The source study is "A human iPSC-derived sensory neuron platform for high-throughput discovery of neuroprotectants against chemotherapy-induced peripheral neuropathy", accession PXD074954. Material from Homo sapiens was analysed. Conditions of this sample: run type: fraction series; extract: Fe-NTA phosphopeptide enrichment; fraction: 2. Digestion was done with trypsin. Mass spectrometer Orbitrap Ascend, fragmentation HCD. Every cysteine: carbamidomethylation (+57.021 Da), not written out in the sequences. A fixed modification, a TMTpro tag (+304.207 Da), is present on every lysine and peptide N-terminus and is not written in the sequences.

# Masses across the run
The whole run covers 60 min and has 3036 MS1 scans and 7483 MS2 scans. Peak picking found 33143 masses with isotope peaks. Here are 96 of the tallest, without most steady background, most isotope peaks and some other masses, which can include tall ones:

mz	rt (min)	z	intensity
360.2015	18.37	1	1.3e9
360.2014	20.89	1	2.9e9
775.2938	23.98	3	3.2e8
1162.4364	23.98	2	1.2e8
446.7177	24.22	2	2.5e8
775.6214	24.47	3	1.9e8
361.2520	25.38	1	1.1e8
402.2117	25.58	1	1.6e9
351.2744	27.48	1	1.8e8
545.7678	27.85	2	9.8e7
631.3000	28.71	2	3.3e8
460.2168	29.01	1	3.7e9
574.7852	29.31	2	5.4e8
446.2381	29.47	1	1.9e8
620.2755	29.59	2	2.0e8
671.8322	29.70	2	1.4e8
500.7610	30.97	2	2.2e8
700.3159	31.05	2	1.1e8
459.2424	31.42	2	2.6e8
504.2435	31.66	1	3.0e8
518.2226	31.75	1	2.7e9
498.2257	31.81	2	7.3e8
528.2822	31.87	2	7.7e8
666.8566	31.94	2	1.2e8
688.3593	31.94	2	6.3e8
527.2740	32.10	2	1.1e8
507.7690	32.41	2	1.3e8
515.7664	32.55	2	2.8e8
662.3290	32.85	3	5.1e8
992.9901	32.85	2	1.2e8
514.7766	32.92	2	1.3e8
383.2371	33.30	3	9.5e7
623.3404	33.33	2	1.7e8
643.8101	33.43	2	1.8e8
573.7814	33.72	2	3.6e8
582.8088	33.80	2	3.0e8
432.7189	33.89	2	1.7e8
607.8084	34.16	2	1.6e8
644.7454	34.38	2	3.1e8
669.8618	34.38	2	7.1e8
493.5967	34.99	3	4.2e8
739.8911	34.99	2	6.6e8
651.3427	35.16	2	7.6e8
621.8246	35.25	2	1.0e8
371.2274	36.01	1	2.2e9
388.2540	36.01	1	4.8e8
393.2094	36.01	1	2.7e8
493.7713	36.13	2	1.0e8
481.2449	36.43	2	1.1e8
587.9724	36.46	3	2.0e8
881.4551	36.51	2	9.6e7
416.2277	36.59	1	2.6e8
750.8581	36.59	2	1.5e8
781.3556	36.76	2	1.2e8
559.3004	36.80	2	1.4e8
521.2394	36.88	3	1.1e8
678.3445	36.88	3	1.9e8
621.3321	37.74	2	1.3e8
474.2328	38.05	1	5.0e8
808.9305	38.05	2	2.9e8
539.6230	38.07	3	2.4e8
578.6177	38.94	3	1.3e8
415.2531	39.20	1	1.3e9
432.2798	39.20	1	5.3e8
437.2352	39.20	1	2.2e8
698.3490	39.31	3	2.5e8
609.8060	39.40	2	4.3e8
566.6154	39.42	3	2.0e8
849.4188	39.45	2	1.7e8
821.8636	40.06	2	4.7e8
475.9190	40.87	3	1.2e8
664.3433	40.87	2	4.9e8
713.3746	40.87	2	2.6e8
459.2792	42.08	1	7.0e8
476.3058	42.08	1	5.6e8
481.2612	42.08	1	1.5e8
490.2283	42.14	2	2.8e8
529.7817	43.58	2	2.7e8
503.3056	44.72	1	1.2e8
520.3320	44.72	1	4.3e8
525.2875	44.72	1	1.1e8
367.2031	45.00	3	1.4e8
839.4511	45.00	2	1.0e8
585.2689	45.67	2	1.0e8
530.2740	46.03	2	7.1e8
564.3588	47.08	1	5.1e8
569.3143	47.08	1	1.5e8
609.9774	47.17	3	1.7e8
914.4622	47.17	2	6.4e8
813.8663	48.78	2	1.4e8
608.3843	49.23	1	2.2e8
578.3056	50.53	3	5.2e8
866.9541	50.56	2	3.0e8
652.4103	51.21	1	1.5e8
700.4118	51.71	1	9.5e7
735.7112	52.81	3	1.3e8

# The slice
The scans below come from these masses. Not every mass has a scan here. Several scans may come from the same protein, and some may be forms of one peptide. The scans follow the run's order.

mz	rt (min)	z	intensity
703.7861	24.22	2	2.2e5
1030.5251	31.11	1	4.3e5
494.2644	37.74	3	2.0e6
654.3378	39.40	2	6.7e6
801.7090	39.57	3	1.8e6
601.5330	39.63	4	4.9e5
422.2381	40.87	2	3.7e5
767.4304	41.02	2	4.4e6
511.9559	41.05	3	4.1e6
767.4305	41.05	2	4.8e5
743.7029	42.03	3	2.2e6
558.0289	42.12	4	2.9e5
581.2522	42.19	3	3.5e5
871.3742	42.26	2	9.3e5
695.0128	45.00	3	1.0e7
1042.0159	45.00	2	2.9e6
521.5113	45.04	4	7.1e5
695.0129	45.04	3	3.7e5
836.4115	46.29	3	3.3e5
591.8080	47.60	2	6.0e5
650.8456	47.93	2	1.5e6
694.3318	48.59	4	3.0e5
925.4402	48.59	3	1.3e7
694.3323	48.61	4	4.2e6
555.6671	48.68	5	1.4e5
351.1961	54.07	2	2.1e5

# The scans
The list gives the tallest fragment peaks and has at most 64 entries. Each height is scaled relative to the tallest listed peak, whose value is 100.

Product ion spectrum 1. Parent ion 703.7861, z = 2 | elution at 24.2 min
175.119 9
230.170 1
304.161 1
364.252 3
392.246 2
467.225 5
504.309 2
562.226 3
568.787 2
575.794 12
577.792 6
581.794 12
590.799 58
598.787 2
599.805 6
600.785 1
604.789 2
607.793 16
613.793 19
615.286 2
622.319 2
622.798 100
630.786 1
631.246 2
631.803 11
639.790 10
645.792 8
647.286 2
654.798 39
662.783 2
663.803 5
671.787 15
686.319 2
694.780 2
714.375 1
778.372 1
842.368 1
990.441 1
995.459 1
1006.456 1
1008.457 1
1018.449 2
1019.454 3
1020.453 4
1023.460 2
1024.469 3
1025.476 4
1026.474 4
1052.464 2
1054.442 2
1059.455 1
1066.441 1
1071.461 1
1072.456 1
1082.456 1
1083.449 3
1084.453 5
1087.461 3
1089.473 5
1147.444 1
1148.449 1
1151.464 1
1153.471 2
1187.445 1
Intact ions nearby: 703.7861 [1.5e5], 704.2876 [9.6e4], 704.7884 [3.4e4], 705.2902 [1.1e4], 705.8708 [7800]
Fragment ions: precursor-H3PO4++ (654.798), precursor-CH4SO++ (671.787), y1 (175.119), y3 (467.225), a1 (364.252), b1 (392.246), b3-CH4SO (622.319), precursor-H2O++ (694.780), b3 (686.319), y2 (304.161), b5-H3PO4 (842.368)
Call: SM(ox)M(ox)SS(ph)YER
Chance of being right: 0.60
Not ruled out: SM(ox)M(ox)S(ph)SYER - 0.40

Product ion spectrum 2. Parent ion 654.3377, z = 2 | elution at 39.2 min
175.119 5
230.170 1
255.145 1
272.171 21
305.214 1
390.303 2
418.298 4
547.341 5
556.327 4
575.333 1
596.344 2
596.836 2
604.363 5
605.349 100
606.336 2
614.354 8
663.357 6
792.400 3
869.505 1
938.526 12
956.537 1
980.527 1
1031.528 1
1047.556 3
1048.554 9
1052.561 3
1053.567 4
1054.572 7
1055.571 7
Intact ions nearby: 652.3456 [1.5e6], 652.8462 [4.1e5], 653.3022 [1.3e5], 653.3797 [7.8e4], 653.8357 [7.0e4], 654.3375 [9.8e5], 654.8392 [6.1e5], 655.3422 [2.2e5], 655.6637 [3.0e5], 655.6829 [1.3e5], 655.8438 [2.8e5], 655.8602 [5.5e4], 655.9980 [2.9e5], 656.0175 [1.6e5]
Fragment ions: precursor-H3PO4++ (605.349), y2 (272.171), b7-H3PO4 (938.526), y7-H3PO4 (663.357), b3 (604.363), b2 (547.341), y1 (175.119), b1 (418.298), y8-H3PO4 (792.400), a1 (390.303), y6-H3PO4 (606.336), y2-NH3 (255.145), b6 (869.505), tag ion (305.214)
Call: LEGPPAS(ph)PR
Chance of being right: 0.99
Not ruled out: n/a

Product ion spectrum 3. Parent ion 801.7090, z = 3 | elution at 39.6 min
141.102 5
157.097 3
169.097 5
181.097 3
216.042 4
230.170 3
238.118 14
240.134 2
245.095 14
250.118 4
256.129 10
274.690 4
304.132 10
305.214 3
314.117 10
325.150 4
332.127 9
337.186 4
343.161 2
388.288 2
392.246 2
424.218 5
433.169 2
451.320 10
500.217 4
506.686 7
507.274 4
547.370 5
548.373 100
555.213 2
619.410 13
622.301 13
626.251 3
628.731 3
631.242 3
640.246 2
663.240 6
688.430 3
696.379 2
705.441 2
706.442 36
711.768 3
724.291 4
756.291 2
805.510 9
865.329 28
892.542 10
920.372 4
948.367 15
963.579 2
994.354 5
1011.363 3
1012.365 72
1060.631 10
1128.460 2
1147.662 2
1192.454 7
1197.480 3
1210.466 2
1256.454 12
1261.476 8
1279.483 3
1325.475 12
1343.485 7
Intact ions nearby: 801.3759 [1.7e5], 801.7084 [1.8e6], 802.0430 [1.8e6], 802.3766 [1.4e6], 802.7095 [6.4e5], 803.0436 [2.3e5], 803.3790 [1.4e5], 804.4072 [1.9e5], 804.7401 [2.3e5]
Fragment ions: y2 (548.373), b5 (1012.365), y4 (706.442), b4 (865.329), b5-CH4SO (948.367), int(M(ox)P) (245.095), int(SPA-H2O) (238.118), y3 (619.410), b3 (622.301), b7 (1256.454), b8-H2O (1325.475), y6 (892.542), y1 (451.320), int(SPA) (256.129), int(PM(ox)S-H2O) (314.117), y8 (1060.631), int(PM(ox)S) (332.127), y5 (805.510), b7-CH4SO (1192.454), b8 (1343.485), b5-H2O (994.354), int(PA) (169.097), int(PA-CO) (141.102), imm(Y(ph)) (216.042), b2 (507.274), int(PM(ox)SPA) (500.217), y2++ (274.690), y4-H2O (688.430), tag ion (305.214), b8-CH4SO (1279.483), y7 (963.579), b1 (392.246), y11++ (696.379), y9 (1147.662), int(SPAS) (343.161)
Call: SDDY(ph)M(ox)PM(ox)SPASVSAPK
Chance of being right: 0.99
Not ruled out: n/a

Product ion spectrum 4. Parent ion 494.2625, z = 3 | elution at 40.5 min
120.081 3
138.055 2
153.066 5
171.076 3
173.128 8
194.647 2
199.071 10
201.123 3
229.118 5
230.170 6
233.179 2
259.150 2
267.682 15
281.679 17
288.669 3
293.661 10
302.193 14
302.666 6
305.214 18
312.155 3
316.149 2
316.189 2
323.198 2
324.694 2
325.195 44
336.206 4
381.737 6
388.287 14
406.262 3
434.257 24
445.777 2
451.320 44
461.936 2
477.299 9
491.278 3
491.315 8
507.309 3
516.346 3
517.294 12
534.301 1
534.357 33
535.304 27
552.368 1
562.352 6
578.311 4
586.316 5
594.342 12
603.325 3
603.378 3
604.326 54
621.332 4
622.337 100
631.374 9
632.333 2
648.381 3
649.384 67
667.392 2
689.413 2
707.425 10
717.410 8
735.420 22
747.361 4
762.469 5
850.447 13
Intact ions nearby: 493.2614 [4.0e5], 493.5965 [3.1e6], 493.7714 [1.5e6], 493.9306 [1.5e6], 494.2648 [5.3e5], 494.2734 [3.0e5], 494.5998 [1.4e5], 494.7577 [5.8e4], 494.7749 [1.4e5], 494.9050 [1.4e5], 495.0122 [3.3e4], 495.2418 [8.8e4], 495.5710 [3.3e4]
Fragment ions: y3-H3PO4 (649.384), y3-H3PO4++ (325.195), y1 (451.320), y2-H3PO4 (534.357), tag ion (305.214), y2-H3PO4++ (267.682), y3 (747.361), b3 (603.378), y2 (632.333)
Call: LGQMDT(ph)K
Chance of being right: 0.55
Not ruled out: anything else - 0.45

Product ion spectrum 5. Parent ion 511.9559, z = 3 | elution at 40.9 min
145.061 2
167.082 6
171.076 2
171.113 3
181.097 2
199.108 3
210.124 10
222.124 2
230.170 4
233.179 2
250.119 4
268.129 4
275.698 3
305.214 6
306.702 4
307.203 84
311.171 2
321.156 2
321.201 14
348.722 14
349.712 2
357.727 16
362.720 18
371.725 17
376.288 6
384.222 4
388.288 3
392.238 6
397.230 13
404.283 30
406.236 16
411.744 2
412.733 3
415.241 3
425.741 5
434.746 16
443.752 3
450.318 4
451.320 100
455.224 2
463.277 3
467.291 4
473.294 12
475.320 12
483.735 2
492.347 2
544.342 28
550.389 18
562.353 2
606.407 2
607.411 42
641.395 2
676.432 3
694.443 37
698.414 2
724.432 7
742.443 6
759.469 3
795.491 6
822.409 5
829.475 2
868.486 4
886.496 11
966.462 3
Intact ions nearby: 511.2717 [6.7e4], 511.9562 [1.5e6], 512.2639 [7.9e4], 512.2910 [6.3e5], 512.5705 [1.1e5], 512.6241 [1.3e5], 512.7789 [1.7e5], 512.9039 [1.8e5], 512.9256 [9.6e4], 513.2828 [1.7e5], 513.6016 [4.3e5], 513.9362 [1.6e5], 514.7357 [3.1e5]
Fragment ions: y1 (451.320), y3 (607.411), y4 (694.443), b1 (404.283), b3-H3PO4 (544.342), y2 (550.389), b2 (475.320), b7-H3PO4 (886.496), b5-H3PO4 (742.443), y5 (795.491), tag ion (305.214), a1 (376.288), b5-H2O (822.409), int(PT-CO) (171.113), y2++ (275.698), y4-H2O (676.432), int(PT) (199.108), b7-H2O (966.462), b4-H3PO4 (641.395), b6-H3PO4 (829.475), int(PT-H2O) (181.097), int(SG) (145.061)
Call: VAS(ph)PTSGVK
Chance of being right: 0.99
Not ruled out: n/a

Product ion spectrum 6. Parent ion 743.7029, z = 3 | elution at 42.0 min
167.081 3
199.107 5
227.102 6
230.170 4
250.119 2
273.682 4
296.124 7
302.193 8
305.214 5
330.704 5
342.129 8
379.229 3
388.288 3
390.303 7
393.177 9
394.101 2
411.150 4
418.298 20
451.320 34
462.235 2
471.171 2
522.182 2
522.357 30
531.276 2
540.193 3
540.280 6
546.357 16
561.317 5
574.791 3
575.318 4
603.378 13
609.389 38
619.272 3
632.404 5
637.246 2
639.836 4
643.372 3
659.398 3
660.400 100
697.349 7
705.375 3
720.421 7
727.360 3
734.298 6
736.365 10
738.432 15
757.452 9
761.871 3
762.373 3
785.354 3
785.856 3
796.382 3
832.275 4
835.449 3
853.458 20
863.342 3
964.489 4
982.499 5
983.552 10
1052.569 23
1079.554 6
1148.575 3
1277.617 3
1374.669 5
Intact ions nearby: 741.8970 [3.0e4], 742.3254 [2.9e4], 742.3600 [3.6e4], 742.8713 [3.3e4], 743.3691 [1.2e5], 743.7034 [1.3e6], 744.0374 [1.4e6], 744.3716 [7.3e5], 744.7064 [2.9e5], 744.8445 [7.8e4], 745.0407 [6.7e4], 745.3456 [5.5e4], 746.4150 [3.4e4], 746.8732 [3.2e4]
Fragment ions: b4 (660.400), y3 (609.389), y1 (451.320), y2 (522.357), b8-H3PO4 (1052.569), y5 (853.458), b1 (418.298), b2 (546.357), y4 (738.432), b3 (603.378), b7 (983.552), y11-H3PO4++ (736.365), b5 (757.452), int(PED) (342.129), y4-H2O (720.421), a1 (390.303), int(PE) (227.102), y7 (1079.554), y7++ (540.280), int(PE-CO) (199.107), tag ion (305.214), y10-H3PO4 (1374.669), y6 (982.499), a4 (632.404), y6-H2O (964.489), y8-H3PO4++ (574.791), y11++ 13C (785.856), y9-H3PO4 (1277.617), y8-H3PO4 (1148.575), y11++ (785.354), y5-H2O (835.449), b4-NH3 (643.372), int(PEDE) (471.171), int(PES(ph)) (394.101), y7-H2O++ (531.276)
Call: LQGGPPES(ph)PEDESAK
Chance of being right: 0.99
Not ruled out: n/a

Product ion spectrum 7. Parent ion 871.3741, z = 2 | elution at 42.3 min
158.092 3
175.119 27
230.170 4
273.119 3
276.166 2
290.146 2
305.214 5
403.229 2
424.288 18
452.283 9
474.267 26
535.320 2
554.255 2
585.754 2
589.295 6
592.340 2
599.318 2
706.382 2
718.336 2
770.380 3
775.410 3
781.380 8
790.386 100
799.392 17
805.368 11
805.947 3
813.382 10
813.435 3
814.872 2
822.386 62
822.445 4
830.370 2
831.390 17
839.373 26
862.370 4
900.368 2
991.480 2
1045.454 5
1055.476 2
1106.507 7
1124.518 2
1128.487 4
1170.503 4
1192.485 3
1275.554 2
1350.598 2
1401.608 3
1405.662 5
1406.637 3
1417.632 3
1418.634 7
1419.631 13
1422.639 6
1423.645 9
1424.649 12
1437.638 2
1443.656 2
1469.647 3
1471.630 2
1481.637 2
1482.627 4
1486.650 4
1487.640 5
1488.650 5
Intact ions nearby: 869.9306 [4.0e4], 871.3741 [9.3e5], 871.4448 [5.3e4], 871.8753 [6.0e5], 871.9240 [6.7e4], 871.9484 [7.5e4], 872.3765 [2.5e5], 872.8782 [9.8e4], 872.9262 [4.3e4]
Fragment ions: precursor-H3PO4++ (822.386), y1 (175.119), precursor-CH4SO++ (839.373), y4 (474.267), a1 (424.288), y7 (805.368), b1 (452.283), y5 (589.295), y10-H3PO4 (1045.454), tag ion (305.214), b8-H3PO4 (1170.503), precursor-H2O++ (862.370), b11-H3PO4 (1469.647), y11-H3PO4 (1192.485), y1-NH3 (158.092), y2-NH3 (273.119), b4 (770.380), b2-CH4SO (535.320), y3 (403.229), y6 (718.336), b4-CH4SO (706.382), y2 (290.146), b2 (599.318), b3-CH4SO (592.340), b7-H3PO4 (1055.476)
Call: FM(ox)GNS(ph)SEDALDR
Chance of being right: 0.95
Not ruled out: n/a

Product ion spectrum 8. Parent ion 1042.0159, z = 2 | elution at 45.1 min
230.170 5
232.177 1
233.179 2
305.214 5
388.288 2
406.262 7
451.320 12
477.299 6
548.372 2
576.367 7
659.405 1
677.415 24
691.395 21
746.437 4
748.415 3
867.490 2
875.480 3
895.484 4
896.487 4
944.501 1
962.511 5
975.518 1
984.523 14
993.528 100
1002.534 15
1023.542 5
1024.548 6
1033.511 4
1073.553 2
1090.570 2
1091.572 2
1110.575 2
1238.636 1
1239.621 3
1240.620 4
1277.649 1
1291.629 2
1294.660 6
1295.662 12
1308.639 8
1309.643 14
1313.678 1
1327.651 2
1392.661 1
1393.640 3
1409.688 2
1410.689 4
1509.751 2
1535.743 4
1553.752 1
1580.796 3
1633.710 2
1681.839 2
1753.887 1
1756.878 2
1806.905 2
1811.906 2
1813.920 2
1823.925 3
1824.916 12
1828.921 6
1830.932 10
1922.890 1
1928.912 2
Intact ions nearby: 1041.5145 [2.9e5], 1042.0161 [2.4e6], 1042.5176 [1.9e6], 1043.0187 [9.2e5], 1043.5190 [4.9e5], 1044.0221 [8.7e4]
Fragment ions: y3 (677.415), b4 (691.395), y1 (451.320), b10-H3PO4 (1308.639), b3 (576.367), b1 (406.262), b2 (477.299), y9-H3PO4 (1294.660), b7 13C (1024.548), b7 (1023.542), tag ion (305.214), y6-H3PO4 (962.511), b6 13C (896.487), b6 (895.484), y4-H3PO4 (746.437), precursor-NH3++ (1033.511), b5 (748.415), y5-H3PO4 (875.480), b9 (1239.621), a6 (867.490), b8 (1110.575), a3 (548.372), y10-H3PO4 (1409.688), y7-H3PO4 13C (1091.572), y7-H3PO4 (1090.570), y3-H2O (659.405)
Call: TAVDGFQSES(ph)PEK
Chance of being right: 0.99
Not ruled out: n/a

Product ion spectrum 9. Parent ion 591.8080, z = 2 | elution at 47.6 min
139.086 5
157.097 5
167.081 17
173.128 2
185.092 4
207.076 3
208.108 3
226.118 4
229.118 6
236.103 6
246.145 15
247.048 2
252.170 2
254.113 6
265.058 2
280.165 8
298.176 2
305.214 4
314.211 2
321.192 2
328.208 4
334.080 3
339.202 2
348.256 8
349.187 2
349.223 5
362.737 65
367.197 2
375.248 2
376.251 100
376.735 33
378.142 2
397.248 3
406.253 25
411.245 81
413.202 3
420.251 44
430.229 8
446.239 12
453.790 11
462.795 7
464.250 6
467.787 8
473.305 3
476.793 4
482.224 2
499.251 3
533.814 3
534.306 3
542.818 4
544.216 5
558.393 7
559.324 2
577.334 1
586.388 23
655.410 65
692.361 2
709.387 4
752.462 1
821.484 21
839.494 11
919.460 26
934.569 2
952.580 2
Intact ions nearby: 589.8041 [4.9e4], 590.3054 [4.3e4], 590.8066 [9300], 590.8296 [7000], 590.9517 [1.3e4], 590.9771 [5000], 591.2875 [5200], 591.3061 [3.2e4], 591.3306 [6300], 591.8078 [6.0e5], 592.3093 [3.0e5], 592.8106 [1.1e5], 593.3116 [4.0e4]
Fragment ions: b1 (376.251), b4-H3PO4 (655.410), b6-H2O (919.460), b3 (586.388), y2 (246.145), b6-H3PO4 (839.494), y4 (430.229), a1 (348.256), int(PSL-H2O) (280.165), a3 (558.393), y2-NH3 (229.118), precursor-H3PO4++ (542.818), tag ion (305.214), y7-H3PO4 (709.387), y4-NH3 (413.202), b2 (473.305), y5-H3PO4 (499.251), int(PSL) (298.176), int(PLS(ph)) (378.142), b7-H3PO4 (952.580), b5-H3PO4 (752.462)
Call: APLS(ph)PSLN
Chance of being right: 0.99
Not ruled out: n/a

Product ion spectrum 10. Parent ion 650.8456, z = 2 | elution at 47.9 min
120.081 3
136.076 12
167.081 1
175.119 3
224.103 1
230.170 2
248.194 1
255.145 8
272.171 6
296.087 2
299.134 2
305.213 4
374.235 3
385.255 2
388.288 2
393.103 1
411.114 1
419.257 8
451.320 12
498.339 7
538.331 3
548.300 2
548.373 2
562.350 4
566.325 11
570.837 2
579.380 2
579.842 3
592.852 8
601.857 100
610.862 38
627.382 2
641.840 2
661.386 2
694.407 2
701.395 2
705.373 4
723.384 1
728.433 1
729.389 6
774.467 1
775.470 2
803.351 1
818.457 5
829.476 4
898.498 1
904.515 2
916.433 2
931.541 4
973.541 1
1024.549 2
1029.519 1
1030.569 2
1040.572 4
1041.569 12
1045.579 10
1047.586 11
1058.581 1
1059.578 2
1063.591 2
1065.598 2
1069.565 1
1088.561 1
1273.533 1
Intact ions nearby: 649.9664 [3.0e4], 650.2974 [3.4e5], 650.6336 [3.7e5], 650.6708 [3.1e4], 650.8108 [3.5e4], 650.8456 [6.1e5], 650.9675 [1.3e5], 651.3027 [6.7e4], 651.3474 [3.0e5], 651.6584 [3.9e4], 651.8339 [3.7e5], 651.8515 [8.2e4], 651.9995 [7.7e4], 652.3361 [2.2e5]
Fragment ions: precursor-H3PO4++ (601.857), y2-NH3 (255.145), y4 (498.339), y2 (272.171), b5-H3PO4 (818.457), b4-H3PO4 (705.373), b6-H3PO4 (931.541), y7 (829.476), tag ion (305.213), y1 (175.119), precursor-H2O++ (641.840), b5 (916.433), y3 (385.255), y5 (627.382), b4 (803.351), y6 (728.433), b6 (1029.519)
Call: S(ph)TTELLPR
Chance of being right: 0.99
Not ruled out: n/a

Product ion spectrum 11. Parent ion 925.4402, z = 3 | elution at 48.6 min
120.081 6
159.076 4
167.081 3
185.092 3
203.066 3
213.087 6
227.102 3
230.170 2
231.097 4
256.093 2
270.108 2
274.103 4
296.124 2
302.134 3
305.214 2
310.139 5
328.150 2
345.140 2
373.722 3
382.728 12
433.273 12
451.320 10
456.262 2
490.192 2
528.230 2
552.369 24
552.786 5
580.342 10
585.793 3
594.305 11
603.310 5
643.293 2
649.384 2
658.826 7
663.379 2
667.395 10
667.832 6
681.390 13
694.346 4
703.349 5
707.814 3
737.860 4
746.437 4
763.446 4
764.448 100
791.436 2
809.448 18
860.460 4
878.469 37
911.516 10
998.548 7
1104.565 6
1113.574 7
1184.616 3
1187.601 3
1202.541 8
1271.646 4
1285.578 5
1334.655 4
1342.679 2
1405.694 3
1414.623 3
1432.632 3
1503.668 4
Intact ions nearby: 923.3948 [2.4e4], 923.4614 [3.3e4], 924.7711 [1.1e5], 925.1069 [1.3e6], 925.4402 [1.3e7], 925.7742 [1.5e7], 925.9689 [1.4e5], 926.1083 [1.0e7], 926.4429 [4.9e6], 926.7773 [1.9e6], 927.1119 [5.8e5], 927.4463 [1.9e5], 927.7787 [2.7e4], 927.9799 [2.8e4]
Fragment ions: y4 (764.448), b5-H3PO4 (878.469), y2 (552.369), b4 (809.448), b3 (681.390), b1 (433.273), y4++ (382.728), y3 (667.395), y1 (451.320), b2 (580.342), y5 (911.516), b7 (1202.541), y7 (1113.574), y6 (998.548), b7-H3PO4 (1104.565), int(PD) (213.087), imm(F) (120.081), b8-H2O (1285.578), int(PET-H2O) (310.139), int(ET) (231.097), y4-H2O (746.437), int(SAD) (274.103), y9 (1271.646), int(AS) (159.076), b10 (1503.668), b9-H3PO4 (1334.655), b10-H3PO4 (1405.694), y4-H2O++ (373.722), y8 (1184.616), int(PE) (227.102), b9-H2O (1414.623), b9 (1432.632), int(PD-CO) (185.092), int(DS) (203.066), int(TEA) (302.134), b4-H2O (791.436), y5++ (456.262), int(PET) (328.150), b3-H2O (663.379), tag ion (305.214), y10 (1342.679), int(SAD-H2O) (256.093), int(PETEA) (528.230), int(ASAD) (345.140), y3-H2O (649.384)
Call: QFTQS(ph)PETEASADSFPDTK
Chance of being right: 0.99
Not ruled out: n/a

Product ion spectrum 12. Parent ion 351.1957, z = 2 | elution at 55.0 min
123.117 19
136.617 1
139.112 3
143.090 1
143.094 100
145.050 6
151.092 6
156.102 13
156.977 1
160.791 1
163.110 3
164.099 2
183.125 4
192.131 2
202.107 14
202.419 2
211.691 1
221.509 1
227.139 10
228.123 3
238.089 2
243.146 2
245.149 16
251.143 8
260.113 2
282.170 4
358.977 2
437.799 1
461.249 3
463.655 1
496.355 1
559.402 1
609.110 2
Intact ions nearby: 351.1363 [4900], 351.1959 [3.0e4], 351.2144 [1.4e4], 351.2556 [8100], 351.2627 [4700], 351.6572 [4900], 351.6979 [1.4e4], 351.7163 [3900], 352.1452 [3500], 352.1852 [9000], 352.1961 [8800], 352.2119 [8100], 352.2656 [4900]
Fragment ions: none
Call: no reliable match

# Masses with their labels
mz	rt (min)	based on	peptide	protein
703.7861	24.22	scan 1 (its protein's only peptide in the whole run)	SM(ox)M(ox)SS(ph)YER (site uncertain)	SON (rests on one peptide)
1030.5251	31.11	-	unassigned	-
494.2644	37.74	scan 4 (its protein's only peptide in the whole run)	LGQMDT(ph)K (uncertain)	SEC14L5 (or a close relative), if the peptide is right (rests on one peptide)
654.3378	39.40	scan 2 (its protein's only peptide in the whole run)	LEGPPAS(ph)PR	GAREM2 (rests on one peptide)
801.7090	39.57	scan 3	SDDY(ph)M(ox)PM(ox)SPASVSAPK	IRS2
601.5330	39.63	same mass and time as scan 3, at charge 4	SDDY(ph)M(ox)PM(ox)SPASVSAPK	IRS2
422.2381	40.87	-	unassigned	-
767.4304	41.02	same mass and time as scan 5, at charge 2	VAS(ph)PTSGVK	IRS2
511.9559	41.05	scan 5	VAS(ph)PTSGVK	IRS2
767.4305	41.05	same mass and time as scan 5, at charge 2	VAS(ph)PTSGVK	IRS2
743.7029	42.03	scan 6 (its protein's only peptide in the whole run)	LQGGPPES(ph)PEDESAK	LURAP1 (rests on one peptide)
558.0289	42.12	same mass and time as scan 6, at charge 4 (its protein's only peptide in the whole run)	LQGGPPES(ph)PEDESAK	LURAP1 (rests on one peptide)
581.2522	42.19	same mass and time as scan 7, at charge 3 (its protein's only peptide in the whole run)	FM(ox)GNS(ph)SEDALDR	SLC9A6 (rests on one peptide)
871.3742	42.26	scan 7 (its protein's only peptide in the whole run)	FM(ox)GNS(ph)SEDALDR	SLC9A6 (rests on one peptide)
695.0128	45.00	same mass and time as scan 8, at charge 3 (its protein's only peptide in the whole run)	TAVDGFQSES(ph)PEK	CDYL (rests on one peptide)
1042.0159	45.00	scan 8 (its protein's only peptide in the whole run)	TAVDGFQSES(ph)PEK	CDYL (rests on one peptide)
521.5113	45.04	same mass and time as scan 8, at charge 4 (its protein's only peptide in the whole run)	TAVDGFQSES(ph)PEK	CDYL (rests on one peptide)
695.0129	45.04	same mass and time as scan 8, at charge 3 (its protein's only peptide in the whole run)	TAVDGFQSES(ph)PEK	CDYL (rests on one peptide)
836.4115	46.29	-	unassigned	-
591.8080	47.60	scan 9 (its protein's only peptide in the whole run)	APLS(ph)PSLN	FBXO42 (rests on one peptide)
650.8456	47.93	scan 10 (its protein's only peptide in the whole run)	S(ph)TTELLPR	PRKD2 (rests on one peptide)
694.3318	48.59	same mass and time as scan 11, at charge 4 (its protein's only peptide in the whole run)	QFTQS(ph)PETEASADSFPDTK	SYNM (rests on one peptide)
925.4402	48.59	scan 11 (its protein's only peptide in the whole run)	QFTQS(ph)PETEASADSFPDTK	SYNM (rests on one peptide)
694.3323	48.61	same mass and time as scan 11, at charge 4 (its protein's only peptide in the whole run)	QFTQS(ph)PETEASADSFPDTK	SYNM (rests on one peptide)
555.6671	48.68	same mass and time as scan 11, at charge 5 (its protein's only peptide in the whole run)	QFTQS(ph)PETEASADSFPDTK	SYNM (rests on one peptide)
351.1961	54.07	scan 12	unassigned	-

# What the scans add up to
- Scans 3 and 5: 2 peptides of Insulin receptor substrate 2 (IRS2, Q9Y4H2). These scans cover residues 672-687 and 1098-1106 of its 1338 residues.